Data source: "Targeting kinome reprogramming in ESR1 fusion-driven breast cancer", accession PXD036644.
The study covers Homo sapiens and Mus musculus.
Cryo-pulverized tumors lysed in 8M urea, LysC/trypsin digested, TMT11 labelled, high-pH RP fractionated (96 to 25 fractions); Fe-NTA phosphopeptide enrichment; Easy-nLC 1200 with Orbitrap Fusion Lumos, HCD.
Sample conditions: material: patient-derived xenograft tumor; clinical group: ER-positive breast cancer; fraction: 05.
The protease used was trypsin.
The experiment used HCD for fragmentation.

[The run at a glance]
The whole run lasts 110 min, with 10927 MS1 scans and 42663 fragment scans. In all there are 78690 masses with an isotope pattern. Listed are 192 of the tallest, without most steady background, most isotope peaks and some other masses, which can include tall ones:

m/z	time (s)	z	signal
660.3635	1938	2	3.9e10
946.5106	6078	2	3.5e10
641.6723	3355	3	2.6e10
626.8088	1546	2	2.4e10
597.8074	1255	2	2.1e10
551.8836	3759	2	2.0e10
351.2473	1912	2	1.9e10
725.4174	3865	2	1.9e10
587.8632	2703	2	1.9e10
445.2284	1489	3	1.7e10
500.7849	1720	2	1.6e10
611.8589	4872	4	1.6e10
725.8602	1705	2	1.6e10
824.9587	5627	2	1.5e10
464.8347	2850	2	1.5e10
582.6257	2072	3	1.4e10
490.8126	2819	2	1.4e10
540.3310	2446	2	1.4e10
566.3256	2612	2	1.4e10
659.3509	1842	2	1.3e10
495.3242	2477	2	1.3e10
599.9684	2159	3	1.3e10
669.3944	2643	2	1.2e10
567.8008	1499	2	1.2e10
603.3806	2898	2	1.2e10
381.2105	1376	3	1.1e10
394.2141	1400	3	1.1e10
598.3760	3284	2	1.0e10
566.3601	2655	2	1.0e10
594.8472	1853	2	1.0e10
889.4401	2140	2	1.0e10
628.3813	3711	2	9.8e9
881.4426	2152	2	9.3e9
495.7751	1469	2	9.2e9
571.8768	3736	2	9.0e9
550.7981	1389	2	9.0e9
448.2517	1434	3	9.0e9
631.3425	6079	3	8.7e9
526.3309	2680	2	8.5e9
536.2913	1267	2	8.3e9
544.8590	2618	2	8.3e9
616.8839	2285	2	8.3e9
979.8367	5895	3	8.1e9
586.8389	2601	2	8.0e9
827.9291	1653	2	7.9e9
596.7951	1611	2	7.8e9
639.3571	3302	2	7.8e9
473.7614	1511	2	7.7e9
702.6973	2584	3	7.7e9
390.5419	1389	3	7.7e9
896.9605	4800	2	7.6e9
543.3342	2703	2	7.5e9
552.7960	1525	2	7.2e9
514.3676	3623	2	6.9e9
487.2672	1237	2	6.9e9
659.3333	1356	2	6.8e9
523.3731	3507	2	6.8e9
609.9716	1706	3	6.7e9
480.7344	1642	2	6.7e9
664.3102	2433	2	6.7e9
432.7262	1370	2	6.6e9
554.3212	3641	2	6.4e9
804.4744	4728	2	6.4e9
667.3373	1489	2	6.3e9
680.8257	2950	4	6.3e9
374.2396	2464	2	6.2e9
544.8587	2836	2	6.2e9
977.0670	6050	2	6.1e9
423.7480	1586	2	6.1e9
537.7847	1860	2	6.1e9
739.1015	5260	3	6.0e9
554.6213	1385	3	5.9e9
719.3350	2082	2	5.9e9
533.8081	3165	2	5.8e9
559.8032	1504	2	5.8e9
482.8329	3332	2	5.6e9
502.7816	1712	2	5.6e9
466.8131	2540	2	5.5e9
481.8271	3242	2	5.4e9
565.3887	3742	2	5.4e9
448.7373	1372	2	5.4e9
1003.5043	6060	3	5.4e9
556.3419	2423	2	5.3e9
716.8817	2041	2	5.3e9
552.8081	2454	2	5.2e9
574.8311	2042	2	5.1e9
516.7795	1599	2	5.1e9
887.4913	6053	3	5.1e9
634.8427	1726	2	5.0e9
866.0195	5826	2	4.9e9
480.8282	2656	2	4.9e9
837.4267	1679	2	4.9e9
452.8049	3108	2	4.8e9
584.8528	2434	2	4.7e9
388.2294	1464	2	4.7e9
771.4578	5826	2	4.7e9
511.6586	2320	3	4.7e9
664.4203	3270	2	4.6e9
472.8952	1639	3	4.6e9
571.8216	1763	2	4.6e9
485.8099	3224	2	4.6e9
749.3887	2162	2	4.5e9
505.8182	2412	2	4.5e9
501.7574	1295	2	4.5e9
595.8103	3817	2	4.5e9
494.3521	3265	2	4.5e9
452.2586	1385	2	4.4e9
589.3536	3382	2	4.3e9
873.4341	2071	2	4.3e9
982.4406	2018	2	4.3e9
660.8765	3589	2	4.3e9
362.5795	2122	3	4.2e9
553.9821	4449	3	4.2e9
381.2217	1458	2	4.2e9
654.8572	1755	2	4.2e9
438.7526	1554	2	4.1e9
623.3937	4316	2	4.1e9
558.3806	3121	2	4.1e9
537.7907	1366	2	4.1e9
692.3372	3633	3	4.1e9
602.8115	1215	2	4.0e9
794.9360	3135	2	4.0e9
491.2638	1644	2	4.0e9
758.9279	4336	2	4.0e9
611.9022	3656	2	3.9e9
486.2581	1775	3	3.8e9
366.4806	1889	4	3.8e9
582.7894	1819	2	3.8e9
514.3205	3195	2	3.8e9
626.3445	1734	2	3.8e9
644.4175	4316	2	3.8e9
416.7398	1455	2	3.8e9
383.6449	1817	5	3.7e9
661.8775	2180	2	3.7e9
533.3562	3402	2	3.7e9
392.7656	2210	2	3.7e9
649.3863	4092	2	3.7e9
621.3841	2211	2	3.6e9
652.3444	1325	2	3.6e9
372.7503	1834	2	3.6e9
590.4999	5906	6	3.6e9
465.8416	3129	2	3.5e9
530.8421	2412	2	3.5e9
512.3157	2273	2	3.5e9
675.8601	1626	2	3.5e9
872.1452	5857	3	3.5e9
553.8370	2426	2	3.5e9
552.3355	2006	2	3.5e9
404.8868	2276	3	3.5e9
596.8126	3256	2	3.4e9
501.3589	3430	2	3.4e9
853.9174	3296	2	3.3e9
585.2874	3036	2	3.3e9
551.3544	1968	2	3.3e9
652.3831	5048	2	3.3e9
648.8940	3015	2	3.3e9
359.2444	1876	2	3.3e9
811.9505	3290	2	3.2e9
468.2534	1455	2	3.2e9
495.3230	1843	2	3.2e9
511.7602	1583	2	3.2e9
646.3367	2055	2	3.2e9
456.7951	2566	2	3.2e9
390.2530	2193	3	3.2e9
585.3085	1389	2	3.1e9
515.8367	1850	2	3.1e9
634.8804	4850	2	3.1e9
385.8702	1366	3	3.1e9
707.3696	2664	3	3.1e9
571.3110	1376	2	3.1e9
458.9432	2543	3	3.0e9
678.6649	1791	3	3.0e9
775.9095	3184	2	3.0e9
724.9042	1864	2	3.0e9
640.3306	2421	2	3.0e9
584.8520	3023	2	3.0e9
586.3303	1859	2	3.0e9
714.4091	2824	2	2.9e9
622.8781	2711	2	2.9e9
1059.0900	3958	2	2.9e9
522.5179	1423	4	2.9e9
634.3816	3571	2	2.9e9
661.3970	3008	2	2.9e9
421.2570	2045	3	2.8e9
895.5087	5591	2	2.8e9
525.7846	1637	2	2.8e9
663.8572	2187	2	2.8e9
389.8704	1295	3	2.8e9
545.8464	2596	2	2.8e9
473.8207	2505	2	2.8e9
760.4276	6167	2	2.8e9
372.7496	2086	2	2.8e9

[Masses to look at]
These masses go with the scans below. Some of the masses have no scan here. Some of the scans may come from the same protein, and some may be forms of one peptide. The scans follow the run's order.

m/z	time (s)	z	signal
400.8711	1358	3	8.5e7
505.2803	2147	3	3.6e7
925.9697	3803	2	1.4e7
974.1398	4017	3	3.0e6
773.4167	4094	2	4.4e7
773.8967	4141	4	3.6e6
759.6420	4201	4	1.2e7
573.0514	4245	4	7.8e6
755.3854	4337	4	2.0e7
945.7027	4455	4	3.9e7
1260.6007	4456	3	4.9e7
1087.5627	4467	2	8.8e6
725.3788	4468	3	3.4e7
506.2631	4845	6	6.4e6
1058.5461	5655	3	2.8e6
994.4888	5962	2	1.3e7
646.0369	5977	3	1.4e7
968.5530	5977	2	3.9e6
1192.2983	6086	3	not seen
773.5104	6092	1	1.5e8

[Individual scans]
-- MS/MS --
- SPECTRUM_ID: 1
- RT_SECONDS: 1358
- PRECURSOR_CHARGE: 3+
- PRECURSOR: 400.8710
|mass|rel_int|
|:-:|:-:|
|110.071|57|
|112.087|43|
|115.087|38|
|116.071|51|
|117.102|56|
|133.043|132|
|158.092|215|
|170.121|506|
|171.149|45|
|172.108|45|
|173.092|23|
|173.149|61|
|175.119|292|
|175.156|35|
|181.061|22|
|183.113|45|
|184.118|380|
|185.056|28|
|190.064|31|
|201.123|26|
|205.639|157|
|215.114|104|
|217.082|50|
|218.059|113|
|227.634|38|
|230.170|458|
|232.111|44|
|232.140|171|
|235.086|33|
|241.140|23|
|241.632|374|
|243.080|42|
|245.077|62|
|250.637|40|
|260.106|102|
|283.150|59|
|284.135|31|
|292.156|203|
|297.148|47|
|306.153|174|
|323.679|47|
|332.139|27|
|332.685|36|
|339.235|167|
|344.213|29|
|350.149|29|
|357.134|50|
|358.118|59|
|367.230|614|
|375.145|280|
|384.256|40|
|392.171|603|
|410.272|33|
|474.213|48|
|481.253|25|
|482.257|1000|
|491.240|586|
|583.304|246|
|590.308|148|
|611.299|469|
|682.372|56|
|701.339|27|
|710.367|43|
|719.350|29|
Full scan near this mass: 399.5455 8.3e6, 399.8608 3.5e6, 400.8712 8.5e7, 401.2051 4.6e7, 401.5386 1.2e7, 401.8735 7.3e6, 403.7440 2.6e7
Peak annotations:
- Imm-H, 110.071
- Imm-R-NH3, 112.087
- Imm-C(cam), 133.043
- y1-NH3, 158.092
- y1, 175.119
- b1(2+), 184.118
- int C(+57.02)G-CO, 190.064
- y2-NH3, 215.114
- int DE-CO, 217.082
- int C(+57.02)G, 218.059
- intact tag, 230.170
- int VC(+57.02)-CO, 232.111
- y2, 232.140
- b2(2+), 241.632
- int DE, 245.077
- int VC(+57.02), 260.106
- b3-H2O(2+), 297.148
- b3(2+), 306.153
- a1, 339.235
- b1, 367.230
- y3-NH3, 375.145
- y3, 392.171
- y4-NH3, 474.213
- b2, 482.257
- y4, 491.240
- a3, 583.304
- y5, 590.308
- b3, 611.299
- a4, 682.372
- y6-H2O, 701.339
- b4, 710.367
- y6, 719.350
Top hit: (+229.16)-HDEVVC(+57.02)GR
Estimated probability: 99%
Source protein: Serine/threonine-protein kinase RIO3 (RIOK3, O14730)

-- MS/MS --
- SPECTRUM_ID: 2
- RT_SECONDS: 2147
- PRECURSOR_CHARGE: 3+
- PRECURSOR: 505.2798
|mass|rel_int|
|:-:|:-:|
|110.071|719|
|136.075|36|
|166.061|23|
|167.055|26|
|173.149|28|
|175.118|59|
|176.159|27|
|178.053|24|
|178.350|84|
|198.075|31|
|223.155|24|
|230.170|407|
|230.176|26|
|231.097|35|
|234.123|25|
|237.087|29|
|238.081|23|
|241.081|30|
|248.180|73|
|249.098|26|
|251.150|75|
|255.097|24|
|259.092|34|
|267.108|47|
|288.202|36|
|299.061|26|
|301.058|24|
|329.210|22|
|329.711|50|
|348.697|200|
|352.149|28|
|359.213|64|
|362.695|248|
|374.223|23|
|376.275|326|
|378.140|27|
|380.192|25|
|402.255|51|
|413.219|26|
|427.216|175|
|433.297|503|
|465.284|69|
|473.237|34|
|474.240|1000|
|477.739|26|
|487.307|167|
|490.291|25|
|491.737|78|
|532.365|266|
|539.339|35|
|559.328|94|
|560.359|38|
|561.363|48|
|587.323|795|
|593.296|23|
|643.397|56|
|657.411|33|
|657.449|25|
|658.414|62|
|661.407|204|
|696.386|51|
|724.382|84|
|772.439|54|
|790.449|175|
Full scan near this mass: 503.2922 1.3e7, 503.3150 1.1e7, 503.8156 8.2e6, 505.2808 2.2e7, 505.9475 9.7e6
Peak annotations:
- Imm-H, 110.071
- int LH-CO, 223.155
- intact tag, 230.170
- int EE-CO, 231.097
- int EE-H2O, 241.081
- int HE-H2O, 249.098
- int LH, 251.150
- int EE, 259.092
- int HE, 267.108
- b1, 359.213
- b4(2+), 362.695
- y1, 376.275
- int LHE, 380.192
- b5(2+), 427.216
- y2, 433.297
- b2, 474.240
- b6(2+), 491.737
- y3, 532.365
- a3, 559.328
- b3, 587.323
- y4-H2O, 643.397
- y4, 661.407
- a4, 696.386
- b4, 724.382
- y5-H2O, 772.439
- y5, 790.449
Top hit: (+229.16)-EDLHEEVGK(+229.16)
Estimated probability: 99%
Source protein: High mobility group nucleosome-binding domain-containing protein 5 (Hmgn5, Q9JL35, Mus musculus)

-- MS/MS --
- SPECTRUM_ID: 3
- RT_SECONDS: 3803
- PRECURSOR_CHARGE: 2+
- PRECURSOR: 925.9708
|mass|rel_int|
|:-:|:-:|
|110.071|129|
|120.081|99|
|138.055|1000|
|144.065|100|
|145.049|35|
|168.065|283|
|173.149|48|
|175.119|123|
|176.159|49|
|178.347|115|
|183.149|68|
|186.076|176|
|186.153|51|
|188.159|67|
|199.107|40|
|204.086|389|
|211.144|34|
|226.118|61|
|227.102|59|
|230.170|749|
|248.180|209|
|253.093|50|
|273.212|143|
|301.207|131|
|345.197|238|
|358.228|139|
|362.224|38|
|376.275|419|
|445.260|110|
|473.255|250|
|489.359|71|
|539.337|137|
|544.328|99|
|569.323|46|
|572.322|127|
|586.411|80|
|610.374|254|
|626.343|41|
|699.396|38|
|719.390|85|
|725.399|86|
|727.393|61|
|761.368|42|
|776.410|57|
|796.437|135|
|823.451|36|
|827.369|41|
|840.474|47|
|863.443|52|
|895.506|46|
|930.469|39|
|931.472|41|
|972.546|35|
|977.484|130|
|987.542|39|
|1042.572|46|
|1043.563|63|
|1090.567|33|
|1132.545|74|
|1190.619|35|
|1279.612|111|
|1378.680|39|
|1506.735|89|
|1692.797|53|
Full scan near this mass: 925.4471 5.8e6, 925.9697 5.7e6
Peak annotations:
- Imm-F, 120.081
- y1, 175.119
- intact tag, 230.170
- b1, 345.197
- a2, 445.260
- b2, 473.255
- a3, 544.328
- b3, 572.322
- b4, 719.390
- y6, 761.368
- b5, 776.410
- b6, 863.443
- b7, 977.484
- b8, 1090.567
- y10, 1132.545
- y11, 1279.612
- y12, 1378.680
- y13, 1506.735
Top hit: (+229.16)-DQVFGSNLANLC(+57.02)QR
Estimated probability: 99%
Source protein: Rho GTPase-activating protein 12 (ARHGAP12, Q8IWW6)

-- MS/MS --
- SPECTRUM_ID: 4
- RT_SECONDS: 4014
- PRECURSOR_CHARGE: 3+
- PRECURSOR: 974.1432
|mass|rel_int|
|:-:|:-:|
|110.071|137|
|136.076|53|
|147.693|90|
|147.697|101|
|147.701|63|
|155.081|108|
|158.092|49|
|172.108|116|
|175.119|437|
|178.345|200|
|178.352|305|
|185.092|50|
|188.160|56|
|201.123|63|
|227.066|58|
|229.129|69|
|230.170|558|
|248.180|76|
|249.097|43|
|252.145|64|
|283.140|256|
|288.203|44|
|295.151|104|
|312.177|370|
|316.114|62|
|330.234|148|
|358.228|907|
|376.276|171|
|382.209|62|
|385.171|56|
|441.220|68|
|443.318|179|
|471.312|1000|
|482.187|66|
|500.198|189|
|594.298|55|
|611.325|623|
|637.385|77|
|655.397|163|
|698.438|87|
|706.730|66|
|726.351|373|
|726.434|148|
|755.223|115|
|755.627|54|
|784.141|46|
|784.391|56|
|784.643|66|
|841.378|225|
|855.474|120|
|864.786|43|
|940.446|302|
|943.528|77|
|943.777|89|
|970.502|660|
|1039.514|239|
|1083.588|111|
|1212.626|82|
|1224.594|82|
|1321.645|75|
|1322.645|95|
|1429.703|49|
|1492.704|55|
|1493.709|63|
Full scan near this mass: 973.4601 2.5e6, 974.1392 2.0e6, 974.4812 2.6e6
Peak annotations:
- Imm-H, 110.071
- int GP, 155.081
- y1-NH3, 158.092
- y1, 175.119
- int PS, 185.092
- intact tag, 230.170
- int PGQ, 283.140
- y2-NH3, 295.151
- y2, 312.177
- int AED, 316.114
- a1, 330.234
- b1, 358.228
- int PGQV, 382.209
- int PSAE, 385.171
- y3, 441.220
- a2, 443.318
- b2, 471.312
- int PSAED, 500.198
- y5-NH3, 594.298
- y5, 611.325
- b4-H2O, 637.385
- b4, 655.397
- a5, 698.438
- y6, 726.351
- b5, 726.434
- y7, 841.378
- b6, 855.474
- y8, 940.446
- b7, 970.502
- y9, 1039.514
- b8, 1083.588
- b9, 1212.626
- y11, 1224.594
- y12, 1321.645
- y12 13C, 1322.645
- y15, 1492.704
- y15 13C, 1493.709
Top hit: (+229.16)-QIPSAEDLETDGGGPGQVVDDGLEHR
Estimated probability: 99%
Source protein: Histone deacetylase 7 (HDAC7, Q8WUI4)

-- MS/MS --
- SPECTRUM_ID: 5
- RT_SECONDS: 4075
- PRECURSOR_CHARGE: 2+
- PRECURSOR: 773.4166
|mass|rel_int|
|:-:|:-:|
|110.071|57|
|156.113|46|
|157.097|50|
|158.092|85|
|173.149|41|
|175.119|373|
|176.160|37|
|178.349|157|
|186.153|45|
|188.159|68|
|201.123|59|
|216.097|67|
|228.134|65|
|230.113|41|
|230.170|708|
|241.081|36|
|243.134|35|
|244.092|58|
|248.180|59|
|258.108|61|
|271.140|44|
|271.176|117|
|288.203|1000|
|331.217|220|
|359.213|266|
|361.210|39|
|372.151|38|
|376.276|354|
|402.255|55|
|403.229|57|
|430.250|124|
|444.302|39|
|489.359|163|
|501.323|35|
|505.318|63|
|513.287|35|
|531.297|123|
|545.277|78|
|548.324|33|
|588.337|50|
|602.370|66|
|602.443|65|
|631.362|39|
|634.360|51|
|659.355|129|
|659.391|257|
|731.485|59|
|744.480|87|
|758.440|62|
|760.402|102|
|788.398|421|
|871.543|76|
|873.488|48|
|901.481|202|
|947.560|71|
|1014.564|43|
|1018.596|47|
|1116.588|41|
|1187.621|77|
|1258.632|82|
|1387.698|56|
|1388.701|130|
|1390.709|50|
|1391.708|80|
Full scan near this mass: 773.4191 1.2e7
Peak annotations:
- y1-NH3, 158.092
- y1, 175.119
- int TQ, 230.113
- intact tag, 230.170
- int EL, 243.134
- int QE, 258.108
- y2-NH3, 271.176
- y2, 288.203
- a1, 331.217
- b1, 359.213
- a2, 402.255
- y3, 403.229
- b2, 430.250
- b3-H2O, 513.287
- b3, 531.297
- a4, 631.362
- b4, 659.355
- y6, 758.440
- a5, 760.402
- b5, 788.398
- a6, 873.488
- b6, 901.481
- b7, 1014.564
- y9, 1116.588
- y10, 1187.621
- b9, 1258.632
Top hit: (+229.16)-EATQELIEDLR
Estimated probability: 99%
Source protein: Rab11 family-interacting protein 3 (RAB11FIP3, O75154) (or a close relative)

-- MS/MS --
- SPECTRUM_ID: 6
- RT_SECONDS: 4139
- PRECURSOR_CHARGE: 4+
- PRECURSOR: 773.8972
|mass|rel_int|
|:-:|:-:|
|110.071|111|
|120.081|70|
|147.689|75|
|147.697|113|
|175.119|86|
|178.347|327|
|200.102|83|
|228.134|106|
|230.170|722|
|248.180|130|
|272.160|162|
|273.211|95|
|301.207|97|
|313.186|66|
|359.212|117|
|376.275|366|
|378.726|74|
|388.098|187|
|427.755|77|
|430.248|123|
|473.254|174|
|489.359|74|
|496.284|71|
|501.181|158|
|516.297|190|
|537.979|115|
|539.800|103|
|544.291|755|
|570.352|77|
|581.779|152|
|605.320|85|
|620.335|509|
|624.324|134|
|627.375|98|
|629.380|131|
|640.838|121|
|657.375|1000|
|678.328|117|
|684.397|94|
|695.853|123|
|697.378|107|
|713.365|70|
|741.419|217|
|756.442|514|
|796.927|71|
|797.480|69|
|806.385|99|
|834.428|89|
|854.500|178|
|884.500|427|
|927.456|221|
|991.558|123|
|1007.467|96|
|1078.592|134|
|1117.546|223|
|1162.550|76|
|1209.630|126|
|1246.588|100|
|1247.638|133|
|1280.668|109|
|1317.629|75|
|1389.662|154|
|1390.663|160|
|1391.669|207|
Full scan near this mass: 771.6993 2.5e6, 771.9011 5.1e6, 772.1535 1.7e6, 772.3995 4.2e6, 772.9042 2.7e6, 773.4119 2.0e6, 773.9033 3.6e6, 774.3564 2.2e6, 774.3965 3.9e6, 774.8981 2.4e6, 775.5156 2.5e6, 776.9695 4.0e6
Peak annotations:
- Imm-H, 110.071
- int QA, 200.102
- int VQ, 228.134
- intact tag, 230.170
- int AQL, 313.186
- b1, 359.212
- y1, 376.275
- y5(2+), 427.755
- b2, 473.254
- y6(2+), 496.284
- a3, 516.297
- y7(2+), 539.800
- b3, 544.291
- y2, 570.352
- y8(2+), 605.320
- y3, 627.375
- a4, 629.380
- y9(2+), 640.838
- b4, 657.375
- y10(2+), 697.378
- y4, 741.419
- b5, 756.442
- y12(2+), 796.927
- y5, 854.500
- b6, 884.500
- y6, 991.558
- y7, 1078.592
- y8, 1209.630
- y9, 1280.668
Top hit: (+229.16)-ENALVQMADGNQAQLAMSHLNGH(+57.02)K(+229.16)
Estimated probability: 90%
Source protein: Polypyrimidine tract-binding protein 1 (PTBP1, P26599)

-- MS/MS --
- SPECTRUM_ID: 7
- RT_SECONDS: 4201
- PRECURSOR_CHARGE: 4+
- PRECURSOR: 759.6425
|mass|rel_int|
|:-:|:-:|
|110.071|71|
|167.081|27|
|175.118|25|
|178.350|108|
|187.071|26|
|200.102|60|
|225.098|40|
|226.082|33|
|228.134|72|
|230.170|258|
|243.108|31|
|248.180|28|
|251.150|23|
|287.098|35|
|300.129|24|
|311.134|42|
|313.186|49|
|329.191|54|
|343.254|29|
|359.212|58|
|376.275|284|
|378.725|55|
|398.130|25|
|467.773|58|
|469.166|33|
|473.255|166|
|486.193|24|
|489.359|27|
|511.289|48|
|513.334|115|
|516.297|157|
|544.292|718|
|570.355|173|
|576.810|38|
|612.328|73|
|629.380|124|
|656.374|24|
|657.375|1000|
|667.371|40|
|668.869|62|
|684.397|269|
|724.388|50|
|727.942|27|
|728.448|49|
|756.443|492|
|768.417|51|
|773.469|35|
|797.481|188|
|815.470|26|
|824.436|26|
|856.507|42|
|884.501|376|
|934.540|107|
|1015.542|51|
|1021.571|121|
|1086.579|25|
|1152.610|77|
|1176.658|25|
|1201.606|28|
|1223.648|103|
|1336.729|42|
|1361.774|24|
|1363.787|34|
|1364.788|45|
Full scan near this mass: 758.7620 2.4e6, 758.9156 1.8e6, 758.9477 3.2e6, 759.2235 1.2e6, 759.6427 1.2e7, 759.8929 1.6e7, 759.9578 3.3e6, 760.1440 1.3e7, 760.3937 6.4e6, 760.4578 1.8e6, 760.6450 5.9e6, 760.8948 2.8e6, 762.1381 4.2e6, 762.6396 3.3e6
Compared with scan 6, this peptide measures about 57.02 Da lighter. Recurring here: that scan's b1, b2, b3, b4, b5, b6 and y1. Shifted by that mass: scan 6's y2 to 513.334, y3 to 570.355, y4 to 684.397, y5 to 797.481, y6 to 934.540.
Peak annotations:
- Imm-H, 110.071
- int AD, 187.071
- int QA, 200.102
- int SH, 225.098
- int VQ, 228.134
- intact tag, 230.170
- int NQ, 243.108
- int HL, 251.150
- int DGN, 287.098
- int GNQ, 300.129
- int AQL, 313.186
- b1, 359.212
- y1, 376.275
- y6(2+), 467.773
- b2, 473.255
- y7(2+), 511.289
- y2, 513.334
- a3, 516.297
- b3, 544.292
- y3, 570.355
- y8(2+), 576.810
- y9(2+), 612.328
- a4, 629.380
- b4, 657.375
- y4-NH3, 667.371
- y10(2+), 668.869
- y4, 684.397
- y11-NH3(2+), 724.388
- a5, 728.448
- b5, 756.443
- y12(2+), 768.417
- y5, 797.481
- a6, 856.507
- b6, 884.501
- y6, 934.540
- b7, 1015.542
- y7, 1021.571
- b8, 1086.579
- y8, 1152.610
- b9, 1201.606
- y9, 1223.648
- y10, 1336.729
Top hit: (+229.16)-ENALVQMADGNQAQLAMSHLNGHK(+229.16)
Estimated probability: 99%
Source protein: Polypyrimidine tract-binding protein 1 (PTBP1, P26599)

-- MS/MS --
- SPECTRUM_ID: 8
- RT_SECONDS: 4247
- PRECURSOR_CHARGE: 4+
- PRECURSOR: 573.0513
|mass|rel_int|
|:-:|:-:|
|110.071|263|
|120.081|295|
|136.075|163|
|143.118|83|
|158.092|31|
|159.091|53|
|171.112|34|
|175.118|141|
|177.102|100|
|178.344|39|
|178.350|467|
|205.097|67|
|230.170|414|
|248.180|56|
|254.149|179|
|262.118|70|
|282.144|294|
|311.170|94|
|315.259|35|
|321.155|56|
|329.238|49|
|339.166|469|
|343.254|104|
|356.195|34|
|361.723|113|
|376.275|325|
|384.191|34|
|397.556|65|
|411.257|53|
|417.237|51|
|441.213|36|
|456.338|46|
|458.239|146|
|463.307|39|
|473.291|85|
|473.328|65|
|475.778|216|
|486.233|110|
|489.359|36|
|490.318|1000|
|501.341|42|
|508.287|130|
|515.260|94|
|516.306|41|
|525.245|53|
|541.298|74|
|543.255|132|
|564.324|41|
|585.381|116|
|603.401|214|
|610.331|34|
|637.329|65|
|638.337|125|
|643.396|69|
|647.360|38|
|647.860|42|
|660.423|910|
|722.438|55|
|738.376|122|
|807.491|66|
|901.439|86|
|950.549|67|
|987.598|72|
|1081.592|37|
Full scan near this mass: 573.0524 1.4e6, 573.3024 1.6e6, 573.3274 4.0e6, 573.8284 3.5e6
Peak annotations:
- Imm-H, 110.071
- Imm-Y, 136.075
- y1-NH3, 158.092
- y1, 175.118
- intact tag, 230.170
- a1, 315.259
- y2-NH3, 321.155
- b1, 343.254
- b4(2+), 361.723
- b5(2+), 411.257
- b2, 456.338
- b6(2+), 475.778
- y4, 508.287
- b7(2+), 541.298
- b3, 585.381
- y5, 637.329
- b9(2+), 638.337
- b4, 722.438
- y6, 738.376
- y7, 901.439
- b6, 950.549
- b7, 1081.592
Top hit: (+229.16)-LLEHVEMHGLYTEGLYR
Estimated probability: 99%
Source protein: Unconventional myosin-IXb (MYO9B, Q13459)

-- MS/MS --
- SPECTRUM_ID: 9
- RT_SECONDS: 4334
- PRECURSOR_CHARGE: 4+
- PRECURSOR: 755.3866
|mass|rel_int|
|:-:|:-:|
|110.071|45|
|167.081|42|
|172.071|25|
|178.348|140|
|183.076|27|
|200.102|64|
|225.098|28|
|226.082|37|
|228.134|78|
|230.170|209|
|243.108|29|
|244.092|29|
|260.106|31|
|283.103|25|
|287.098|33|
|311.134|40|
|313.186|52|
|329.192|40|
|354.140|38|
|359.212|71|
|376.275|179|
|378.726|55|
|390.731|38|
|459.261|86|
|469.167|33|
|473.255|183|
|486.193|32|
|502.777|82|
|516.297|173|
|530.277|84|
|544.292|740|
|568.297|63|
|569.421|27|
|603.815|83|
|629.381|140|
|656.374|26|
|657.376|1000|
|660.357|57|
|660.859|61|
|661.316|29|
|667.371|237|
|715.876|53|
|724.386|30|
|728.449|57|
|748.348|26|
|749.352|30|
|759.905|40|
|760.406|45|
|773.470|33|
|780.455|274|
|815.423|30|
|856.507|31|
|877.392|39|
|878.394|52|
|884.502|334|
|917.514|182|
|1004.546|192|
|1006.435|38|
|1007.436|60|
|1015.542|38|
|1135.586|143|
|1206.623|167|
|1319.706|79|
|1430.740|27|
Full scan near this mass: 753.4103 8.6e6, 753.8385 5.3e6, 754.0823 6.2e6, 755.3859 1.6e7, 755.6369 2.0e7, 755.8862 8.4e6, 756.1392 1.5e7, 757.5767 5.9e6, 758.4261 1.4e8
Against scan 7, this peptide measures about 17.02 Da lighter. Shared peaks include scan 7's b1, b2, b3, b4, b6, b7 and y1. Shifted by that mass, divided by the ion's charge: scan 7's y4 to 667.371, y5 to 780.455, y6 to 917.514, y6(2+) to 459.261, y7 to 1004.546.
Peak annotations:
- Imm-H, 110.071
- int GN, 172.071
- int QA, 200.102
- int SH, 225.098
- int VQ, 228.134
- intact tag, 230.170
- int NQ, 243.108
- int ADG, 244.092
- int QM, 260.106
- int DGN, 287.098
- int AQL, 313.186
- b1, 359.212
- y1, 376.275
- y5(2+), 390.731
- y6(2+), 459.261
- b2, 473.255
- y7(2+), 502.777
- a3, 516.297
- b3, 544.292
- y8(2+), 568.297
- y9(2+), 603.815
- a4, 629.381
- b4, 657.376
- y10(2+), 660.357
- y10(2+) 13C, 660.859
- y4, 667.371
- y11-NH3(2+), 715.876
- y11(2+), 724.386
- y12(2+), 759.905
- y12(2+) 13C, 760.406
- y5, 780.455
- y13-NH3(2+), 815.423
- a6, 856.507
- b6, 884.502
- y6, 917.514
- y7, 1004.546
- b7, 1015.542
- y8, 1135.586
- y9, 1206.623
- y10, 1319.706
- y11-NH3, 1430.740
Top hit: (+229.16)-ENALVQMADGNQAQLAMSHLN(-17.03)GHK(+229.16)
Estimated probability: 70%
Source protein: Polypyrimidine tract-binding protein 1 (PTBP1, P26599), if the peptide is right

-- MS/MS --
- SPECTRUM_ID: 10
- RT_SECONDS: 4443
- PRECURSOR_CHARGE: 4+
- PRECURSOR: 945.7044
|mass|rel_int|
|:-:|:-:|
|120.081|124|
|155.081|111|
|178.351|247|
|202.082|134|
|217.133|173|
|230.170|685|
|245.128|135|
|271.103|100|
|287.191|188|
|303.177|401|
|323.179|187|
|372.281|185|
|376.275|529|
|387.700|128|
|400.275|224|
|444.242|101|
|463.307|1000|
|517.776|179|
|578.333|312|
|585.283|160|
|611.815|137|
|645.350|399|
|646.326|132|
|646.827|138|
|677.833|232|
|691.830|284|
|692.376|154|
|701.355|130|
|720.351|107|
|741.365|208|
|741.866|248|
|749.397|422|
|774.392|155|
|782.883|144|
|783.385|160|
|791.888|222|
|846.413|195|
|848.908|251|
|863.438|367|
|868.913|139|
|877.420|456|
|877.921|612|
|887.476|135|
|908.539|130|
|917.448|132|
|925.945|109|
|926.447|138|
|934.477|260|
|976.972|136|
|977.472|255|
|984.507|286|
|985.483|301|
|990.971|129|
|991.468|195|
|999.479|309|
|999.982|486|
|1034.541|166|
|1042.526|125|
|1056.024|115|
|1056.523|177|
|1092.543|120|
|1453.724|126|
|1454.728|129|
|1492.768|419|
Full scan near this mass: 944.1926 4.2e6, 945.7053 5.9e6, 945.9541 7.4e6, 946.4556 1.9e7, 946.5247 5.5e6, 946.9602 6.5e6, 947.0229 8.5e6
Peak annotations:
- Imm-F, 120.081
- int GP, 155.081
- int SN, 202.082
- int PF-CO, 217.133
- intact tag, 230.170
- int PF, 245.128
- b4(2+), 323.179
- y1, 376.275
- b5(2+), 387.700
- b6(2+), 444.242
- y2, 463.307
- b7(2+), 517.776
- y3, 578.333
- b9(2+), 611.815
- b4, 645.350
- b10(2+), 691.830
- y4, 692.376
- b11(2+), 741.365
- b11(2+) 13C, 741.866
- y5, 749.397
- b5, 774.392
- b12-H2O(2+), 782.883
- b12-H2O(2+) 13C, 783.385
- b12(2+), 791.888
- y6-NH3, 846.413
- b13(2+), 848.908
- y6, 863.438
- b14-NH3(2+), 868.913
- b14(2+), 877.420
- b14(2+) 13C, 877.921
- b6, 887.476
- y7-NH3, 917.448
- b15(2+), 925.945
- b15(2+) 13C, 926.447
- y7, 934.477
- b16-NH3(2+), 990.971
- b16-NH3(2+) 13C, 991.468
- b16(2+), 999.479
- b16(2+) 13C, 999.982
- b7, 1034.541
- b17(2+), 1056.024
- b17(2+) 13C, 1056.523
- y9, 1092.543
Top hit: (+229.16)-RGSDELFSTC(+57.02)VTNGPFIMSSNSASAANGNDSK(+229.16)
Estimated probability: 99%
Source protein: Polypyrimidine tract-binding protein 1 (PTBP1, P26599)

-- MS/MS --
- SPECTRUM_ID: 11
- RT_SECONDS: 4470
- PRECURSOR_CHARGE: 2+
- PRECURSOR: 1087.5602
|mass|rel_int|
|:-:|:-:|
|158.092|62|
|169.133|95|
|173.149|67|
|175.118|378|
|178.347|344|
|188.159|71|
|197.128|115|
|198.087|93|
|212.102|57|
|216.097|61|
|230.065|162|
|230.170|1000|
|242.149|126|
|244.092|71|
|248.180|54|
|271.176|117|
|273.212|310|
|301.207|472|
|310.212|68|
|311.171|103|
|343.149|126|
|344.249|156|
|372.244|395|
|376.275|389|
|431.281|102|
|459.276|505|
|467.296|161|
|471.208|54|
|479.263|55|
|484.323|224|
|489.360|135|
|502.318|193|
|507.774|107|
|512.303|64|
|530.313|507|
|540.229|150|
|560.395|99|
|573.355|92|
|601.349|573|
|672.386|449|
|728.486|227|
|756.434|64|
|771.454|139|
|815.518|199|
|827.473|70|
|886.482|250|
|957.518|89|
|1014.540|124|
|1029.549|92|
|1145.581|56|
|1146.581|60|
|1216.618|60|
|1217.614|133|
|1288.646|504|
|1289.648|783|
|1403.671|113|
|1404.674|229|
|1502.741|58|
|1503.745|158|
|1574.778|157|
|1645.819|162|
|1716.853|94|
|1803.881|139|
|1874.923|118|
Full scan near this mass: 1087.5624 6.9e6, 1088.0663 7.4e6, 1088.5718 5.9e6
Peak annotations:
- y1-NH3, 158.092
- int PV-CO, 169.133
- y1, 175.118
- int PV, 197.128
- int QS-H2O, 198.087
- int QS, 216.097
- intact tag, 230.170
- int AAV, 242.149
- int DAG, 244.092
- y2-NH3, 271.176
- a1, 273.212
- b1, 301.207
- int PVL, 310.212
- a2, 344.249
- b2, 372.244
- a3, 431.281
- b3, 459.276
- y4-NH3, 467.296
- y4, 484.323
- a4, 502.318
- b4-H2O, 512.303
- b4, 530.313
- a5, 573.355
- b5, 601.349
- b6, 672.386
- y7, 756.434
- b7, 771.454
- y8, 827.473
- b8, 886.482
- b9, 957.518
- b10, 1014.540
- y10, 1029.549
- b11, 1145.581
- b11 13C, 1146.581
- b12, 1216.618
- y12, 1217.614
- y13, 1288.646
- y13 13C, 1289.648
- y14, 1403.671
- y15, 1502.741
Top hit: (+229.16)-AASAAAVDAGMAMAGQSPVLR
Estimated probability: 99%
Source protein: Polypyrimidine tract-binding protein 1 (PTBP1, P26599)

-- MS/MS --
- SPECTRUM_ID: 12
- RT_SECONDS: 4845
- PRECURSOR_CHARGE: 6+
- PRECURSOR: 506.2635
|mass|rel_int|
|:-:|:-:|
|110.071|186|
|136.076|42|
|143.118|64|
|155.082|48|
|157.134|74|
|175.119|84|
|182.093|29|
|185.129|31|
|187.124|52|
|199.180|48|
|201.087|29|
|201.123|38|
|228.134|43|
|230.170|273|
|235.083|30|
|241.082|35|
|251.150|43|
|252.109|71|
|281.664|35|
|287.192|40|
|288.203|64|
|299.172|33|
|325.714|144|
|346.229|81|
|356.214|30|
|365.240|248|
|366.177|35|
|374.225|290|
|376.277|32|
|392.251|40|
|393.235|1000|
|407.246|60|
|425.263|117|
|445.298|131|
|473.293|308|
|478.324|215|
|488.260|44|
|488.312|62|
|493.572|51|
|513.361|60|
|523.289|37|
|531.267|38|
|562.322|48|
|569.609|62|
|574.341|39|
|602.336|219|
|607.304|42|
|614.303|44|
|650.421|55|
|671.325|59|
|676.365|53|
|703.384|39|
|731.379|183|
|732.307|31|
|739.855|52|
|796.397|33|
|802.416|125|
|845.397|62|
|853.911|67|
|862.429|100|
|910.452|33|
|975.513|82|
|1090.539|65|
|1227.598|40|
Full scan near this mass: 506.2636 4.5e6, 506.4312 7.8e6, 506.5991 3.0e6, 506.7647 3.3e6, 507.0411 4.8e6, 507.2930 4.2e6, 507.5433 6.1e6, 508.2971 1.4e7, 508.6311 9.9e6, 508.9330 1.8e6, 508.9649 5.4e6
Peak annotations:
- Imm-H, 110.071
- int AL-CO, 157.134
- y1, 175.119
- int AL, 185.129
- int EA, 201.087
- int VQ, 228.134
- intact tag, 230.170
- int LH, 251.150
- int HN, 252.109
- y4(2+), 281.664
- b1, 287.192
- y2, 288.203
- int AVQ, 299.172
- a2, 346.229
- b2-H2O, 356.214
- int DLH, 366.177
- b2, 374.225
- y3, 425.263
- a3, 445.298
- b3, 473.293
- y8(2+), 488.260
- y12(3+), 493.572
- y13(3+), 531.267
- y4, 562.322
- y14(3+), 569.609
- a4, 574.341
- b4, 602.336
- y15(3+), 607.304
- y10(2+), 614.303
- y11(2+), 671.325
- y5, 676.365
- a5, 703.384
- b5, 731.379
- y12(2+), 739.855
- y13(2+), 796.397
- b6, 802.416
- y7-NH3, 845.397
- y14(2+), 853.911
- y7, 862.429
- y15(2+), 910.452
- y8, 975.513
- y9, 1090.539
- y10, 1227.598
Top hit: (+229.16)-GSVEEAVQALIDLHNHDLGENHHLR
Estimated probability: 99%
Source protein: Polypyrimidine tract-binding protein 1 (PTBP1, P26599)

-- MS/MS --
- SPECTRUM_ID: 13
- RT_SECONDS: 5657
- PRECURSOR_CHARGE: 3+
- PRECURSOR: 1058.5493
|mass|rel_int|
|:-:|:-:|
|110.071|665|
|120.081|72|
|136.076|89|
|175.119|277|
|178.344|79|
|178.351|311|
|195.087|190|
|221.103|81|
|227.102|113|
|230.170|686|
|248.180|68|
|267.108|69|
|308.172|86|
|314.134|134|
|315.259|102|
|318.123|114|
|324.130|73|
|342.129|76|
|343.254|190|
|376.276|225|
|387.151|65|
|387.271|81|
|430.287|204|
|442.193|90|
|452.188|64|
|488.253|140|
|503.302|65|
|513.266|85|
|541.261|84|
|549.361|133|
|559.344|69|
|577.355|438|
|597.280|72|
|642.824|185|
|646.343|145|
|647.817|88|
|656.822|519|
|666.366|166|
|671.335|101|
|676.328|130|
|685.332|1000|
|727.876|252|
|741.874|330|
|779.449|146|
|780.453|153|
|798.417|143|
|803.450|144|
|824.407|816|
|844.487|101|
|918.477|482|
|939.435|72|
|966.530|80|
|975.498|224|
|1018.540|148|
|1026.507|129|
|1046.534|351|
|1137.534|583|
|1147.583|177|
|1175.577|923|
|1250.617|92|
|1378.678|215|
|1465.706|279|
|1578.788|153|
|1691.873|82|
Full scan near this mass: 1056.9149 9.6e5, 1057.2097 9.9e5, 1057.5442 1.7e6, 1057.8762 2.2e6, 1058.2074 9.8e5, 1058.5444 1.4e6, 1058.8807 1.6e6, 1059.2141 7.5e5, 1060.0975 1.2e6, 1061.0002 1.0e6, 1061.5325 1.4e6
Peak annotations:
- Imm-H, 110.071
- Imm-F, 120.081
- Imm-Y, 136.076
- y1, 175.119
- int HG, 195.087
- int PE, 227.102
- intact tag, 230.170
- int EH, 267.108
- int HGL, 308.172
- int PTD, 314.134
- a1, 315.259
- y2-NH3, 318.123
- int EHG, 324.130
- int PED, 342.129
- b1, 343.254
- b2, 430.287
- int PTDAG, 442.193
- int PTDAGV, 541.261
- a3, 549.361
- b3-H2O, 559.344
- b3, 577.355
- y4, 597.280
- b10-H2O(2+), 647.817
- b10(2+), 656.822
- b11-H2O(2+), 676.328
- b11(2+), 685.332
- b12(2+), 741.874
- b13(2+), 798.417
- b5, 803.450
- y7, 824.407
- b6, 918.477
- y8, 939.435
- b7, 975.498
- a8, 1018.540
- b8, 1046.534
- y10, 1137.534
- a9, 1147.583
- b9, 1175.577
- y11, 1250.617
- y13, 1378.678
- y14, 1465.706
- y15, 1578.788
- y16, 1691.873
Top hit: (+229.16)-LSFPEDGAEHGLLLSGALPTDAGVYVC(+57.02)R
Estimated probability: 90%
Source protein: Obscurin-like protein 1 (Obsl1, D3YYU8, Mus musculus)

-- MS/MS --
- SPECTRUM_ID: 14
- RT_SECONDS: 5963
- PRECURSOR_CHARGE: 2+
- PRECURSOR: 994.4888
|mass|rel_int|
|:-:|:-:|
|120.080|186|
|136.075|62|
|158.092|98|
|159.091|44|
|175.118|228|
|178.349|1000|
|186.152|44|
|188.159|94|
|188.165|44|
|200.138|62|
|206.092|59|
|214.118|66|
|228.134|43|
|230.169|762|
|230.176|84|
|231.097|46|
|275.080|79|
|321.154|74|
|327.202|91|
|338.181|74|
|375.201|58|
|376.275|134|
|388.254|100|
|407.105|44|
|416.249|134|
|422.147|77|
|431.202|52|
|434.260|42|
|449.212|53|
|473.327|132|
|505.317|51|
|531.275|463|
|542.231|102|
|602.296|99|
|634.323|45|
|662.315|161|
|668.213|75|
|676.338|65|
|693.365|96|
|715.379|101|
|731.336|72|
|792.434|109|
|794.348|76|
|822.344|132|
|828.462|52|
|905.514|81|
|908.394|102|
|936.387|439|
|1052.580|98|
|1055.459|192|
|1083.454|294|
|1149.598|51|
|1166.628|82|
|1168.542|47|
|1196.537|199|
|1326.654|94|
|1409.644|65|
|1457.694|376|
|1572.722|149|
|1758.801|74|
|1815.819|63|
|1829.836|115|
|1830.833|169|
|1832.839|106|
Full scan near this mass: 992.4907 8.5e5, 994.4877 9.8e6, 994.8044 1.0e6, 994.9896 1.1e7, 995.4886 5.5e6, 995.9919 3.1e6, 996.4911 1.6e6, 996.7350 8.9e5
Peak annotations:
- Imm-F, 120.080
- Imm-Y, 136.075
- y1-NH3, 158.092
- Imm-W, 159.091
- y1, 175.118
- int NL-CO, 200.138
- int VN, 214.118
- int NL, 228.134
- intact tag, 230.169
- int C(+57.02)N, 275.080
- y2-NH3, 321.154
- int LVN, 327.202
- y2, 338.181
- int NFL, 375.201
- a1, 388.254
- int DMC(+57.02), 407.105
- b1, 416.249
- int C(+57.02)NF, 422.147
- y3-NH3, 449.212
- b2, 531.275
- a3, 634.323
- b3, 662.315
- y5-NH3, 676.338
- y5, 693.365
- y6, 792.434
- a4, 794.348
- b4, 822.344
- y7, 905.514
- a5, 908.394
- b5, 936.387
- y8, 1052.580
- a6, 1055.459
- b6, 1083.454
- y9-NH3, 1149.598
- y9, 1166.628
- a7, 1168.542
- b7, 1196.537
- y10, 1326.654
- b9, 1409.644
- y11, 1457.694
- y12, 1572.722
Top hit: (+229.16)-WDMC(+57.02)NFLVNLQYR
Estimated probability: 99%
Source protein: Lysosomal protective protein (CTSA, P10619)

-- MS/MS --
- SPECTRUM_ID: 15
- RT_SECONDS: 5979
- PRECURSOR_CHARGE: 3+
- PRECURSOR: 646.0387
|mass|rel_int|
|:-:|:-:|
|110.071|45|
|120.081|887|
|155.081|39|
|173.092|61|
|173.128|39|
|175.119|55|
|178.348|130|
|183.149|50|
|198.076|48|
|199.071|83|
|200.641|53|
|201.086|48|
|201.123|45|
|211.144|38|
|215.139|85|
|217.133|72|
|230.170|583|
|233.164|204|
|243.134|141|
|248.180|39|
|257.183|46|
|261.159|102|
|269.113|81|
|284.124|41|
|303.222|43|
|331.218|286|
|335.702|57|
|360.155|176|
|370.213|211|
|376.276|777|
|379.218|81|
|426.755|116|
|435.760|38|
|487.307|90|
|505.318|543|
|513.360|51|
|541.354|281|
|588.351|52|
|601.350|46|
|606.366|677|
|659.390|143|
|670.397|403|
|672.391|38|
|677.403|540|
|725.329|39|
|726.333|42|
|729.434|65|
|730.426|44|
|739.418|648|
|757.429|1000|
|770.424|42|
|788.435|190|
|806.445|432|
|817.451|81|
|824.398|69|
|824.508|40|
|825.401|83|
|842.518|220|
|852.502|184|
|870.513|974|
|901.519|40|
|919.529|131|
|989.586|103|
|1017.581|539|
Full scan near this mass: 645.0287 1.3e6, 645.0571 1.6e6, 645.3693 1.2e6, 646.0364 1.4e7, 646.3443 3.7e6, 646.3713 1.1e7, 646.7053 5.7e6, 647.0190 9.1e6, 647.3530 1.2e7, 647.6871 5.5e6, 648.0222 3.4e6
Peak annotations:
- Imm-F, 120.081
- int AT-H2O, 155.081
- int AT, 173.092
- int SL-CO, 173.128
- int PI-CO, 183.149
- int EA, 201.086
- int SL, 201.123
- int PI, 211.144
- int IE-CO, 215.139
- intact tag, 230.170
- int LF-CO, 233.164
- int IE, 243.134
- int LF, 261.159
- a1, 303.222
- b1, 331.218
- y1, 376.276
- y2-H2O, 487.307
- y2, 505.318
- a3, 513.360
- b3, 541.354
- y3-H2O, 588.351
- y3, 606.366
- y4-H2O, 659.390
- b4, 670.397
- y4, 677.403
- a5, 729.434
- b5-H2O, 739.418
- b5, 757.429
- y5-H2O, 788.435
- y5, 806.445
- a6, 842.518
- b6-H2O, 852.502
- b6, 870.513
- y6-H2O, 901.519
- y6, 919.529
- a7, 989.586
- b7, 1017.581
Top hit: (+229.16)-TPIESLFIEATEK(+229.16)
Estimated probability: 99%
Source protein: Unconventional myosin-IXb (MYO9B, Q13459)

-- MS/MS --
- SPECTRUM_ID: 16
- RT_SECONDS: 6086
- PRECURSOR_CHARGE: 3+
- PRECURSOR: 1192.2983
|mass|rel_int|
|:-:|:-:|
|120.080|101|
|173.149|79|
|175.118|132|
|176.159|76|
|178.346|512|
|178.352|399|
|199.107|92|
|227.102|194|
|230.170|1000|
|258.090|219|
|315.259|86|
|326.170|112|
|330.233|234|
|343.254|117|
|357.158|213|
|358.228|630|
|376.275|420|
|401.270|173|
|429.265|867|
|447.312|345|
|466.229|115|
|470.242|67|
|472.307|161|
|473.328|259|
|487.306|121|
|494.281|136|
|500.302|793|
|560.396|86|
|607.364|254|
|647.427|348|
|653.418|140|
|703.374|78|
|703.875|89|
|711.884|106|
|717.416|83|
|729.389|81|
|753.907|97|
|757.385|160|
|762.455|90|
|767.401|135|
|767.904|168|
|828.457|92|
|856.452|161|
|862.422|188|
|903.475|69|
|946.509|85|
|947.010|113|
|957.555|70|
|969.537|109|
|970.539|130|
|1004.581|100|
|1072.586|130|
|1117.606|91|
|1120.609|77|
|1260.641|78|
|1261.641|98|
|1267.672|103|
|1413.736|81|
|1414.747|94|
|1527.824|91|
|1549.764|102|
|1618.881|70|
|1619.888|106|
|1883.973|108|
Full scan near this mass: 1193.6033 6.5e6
Peak annotations:
- intact tag, 230.170
- y1, 376.275
- y2, 473.328
- b2, 494.281
- b3, 607.364
- y4-CH4SO, 653.418
- y4, 717.416
- b7, 957.555
- b8, 1072.586
- y8, 1117.606
Top hit: (+229.16)-YTLPPGVDPTQVSSSLSPEGTLTVEAPM(+15.99)PK(+229.16) selected as M+2
Estimated probability: 90%
Source protein: Heat shock protein beta-1 (HSPB1, P04792)

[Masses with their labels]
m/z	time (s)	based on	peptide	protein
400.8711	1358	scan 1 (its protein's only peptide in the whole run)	(+229.16)-HDEVVC(+57.02)GR	RIOK3 (rests on one peptide)
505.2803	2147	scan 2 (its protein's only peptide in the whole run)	(+229.16)-EDLHEEVGK(+229.16)	Hmgn5 (rests on one peptide)
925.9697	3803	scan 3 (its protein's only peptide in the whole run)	(+229.16)-DQVFGSNLANLC(+57.02)QR	ARHGAP12 (rests on one peptide)
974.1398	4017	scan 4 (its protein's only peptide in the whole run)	(+229.16)-QIPSAEDLETDGGGPGQVVDDGLEHR	HDAC7 (rests on one peptide)
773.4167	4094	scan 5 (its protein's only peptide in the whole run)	(+229.16)-EATQELIEDLR	RAB11FIP3 (or a close relative) (rests on one peptide)
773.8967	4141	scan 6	(+229.16)-ENALVQMADGNQAQLAMSHLNGH(+57.02)K(+229.16)	PTBP1
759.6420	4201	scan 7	(+229.16)-ENALVQMADGNQAQLAMSHLNGHK(+229.16)	PTBP1
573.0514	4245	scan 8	(+229.16)-LLEHVEMHGLYTEGLYR	MYO9B
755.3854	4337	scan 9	(+229.16)-ENALVQMADGNQAQLAMSHLN(-17.03)GHK(+229.16) (uncertain)	PTBP1, if the peptide is right
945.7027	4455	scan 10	(+229.16)-RGSDELFSTC(+57.02)VTNGPFIMSSNSASAANGNDSK(+229.16)	PTBP1
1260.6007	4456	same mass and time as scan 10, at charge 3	(+229.16)-RGSDELFSTC(+57.02)VTNGPFIMSSNSASAANGNDSK(+229.16)	PTBP1
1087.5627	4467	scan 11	(+229.16)-AASAAAVDAGMAMAGQSPVLR	PTBP1
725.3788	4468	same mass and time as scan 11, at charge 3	(+229.16)-AASAAAVDAGMAMAGQSPVLR	PTBP1
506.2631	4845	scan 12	(+229.16)-GSVEEAVQALIDLHNHDLGENHHLR	PTBP1
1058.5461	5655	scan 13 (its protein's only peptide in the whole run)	(+229.16)-LSFPEDGAEHGLLLSGALPTDAGVYVC(+57.02)R	Obsl1 (rests on one peptide)
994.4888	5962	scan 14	(+229.16)-WDMC(+57.02)NFLVNLQYR	CTSA
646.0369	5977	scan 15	(+229.16)-TPIESLFIEATEK(+229.16)	MYO9B
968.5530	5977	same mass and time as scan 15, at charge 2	(+229.16)-TPIESLFIEATEK(+229.16)	MYO9B
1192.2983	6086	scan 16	(+229.16)-YTLPPGVDPTQVSSSLSPEGTLTVEAPM(+15.99)PK(+229.16) selected as M+2	HSPB1
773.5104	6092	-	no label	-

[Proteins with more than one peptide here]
- Scans 6, 7, 10, 11 and 12: 4 peptides of Polypyrimidine tract-binding protein 1 (PTBP1, P26599). These scans cover residues 14-45, 165-185, 401-424 and 525-549 of its 557 residues. Scan 9 may belong here too.
- Scans 8 and 15: 2 peptides of Unconventional myosin-IXb (MYO9B, Q13459). These scans cover residues 1530-1542 and 1719-1735 of its 2157 residues.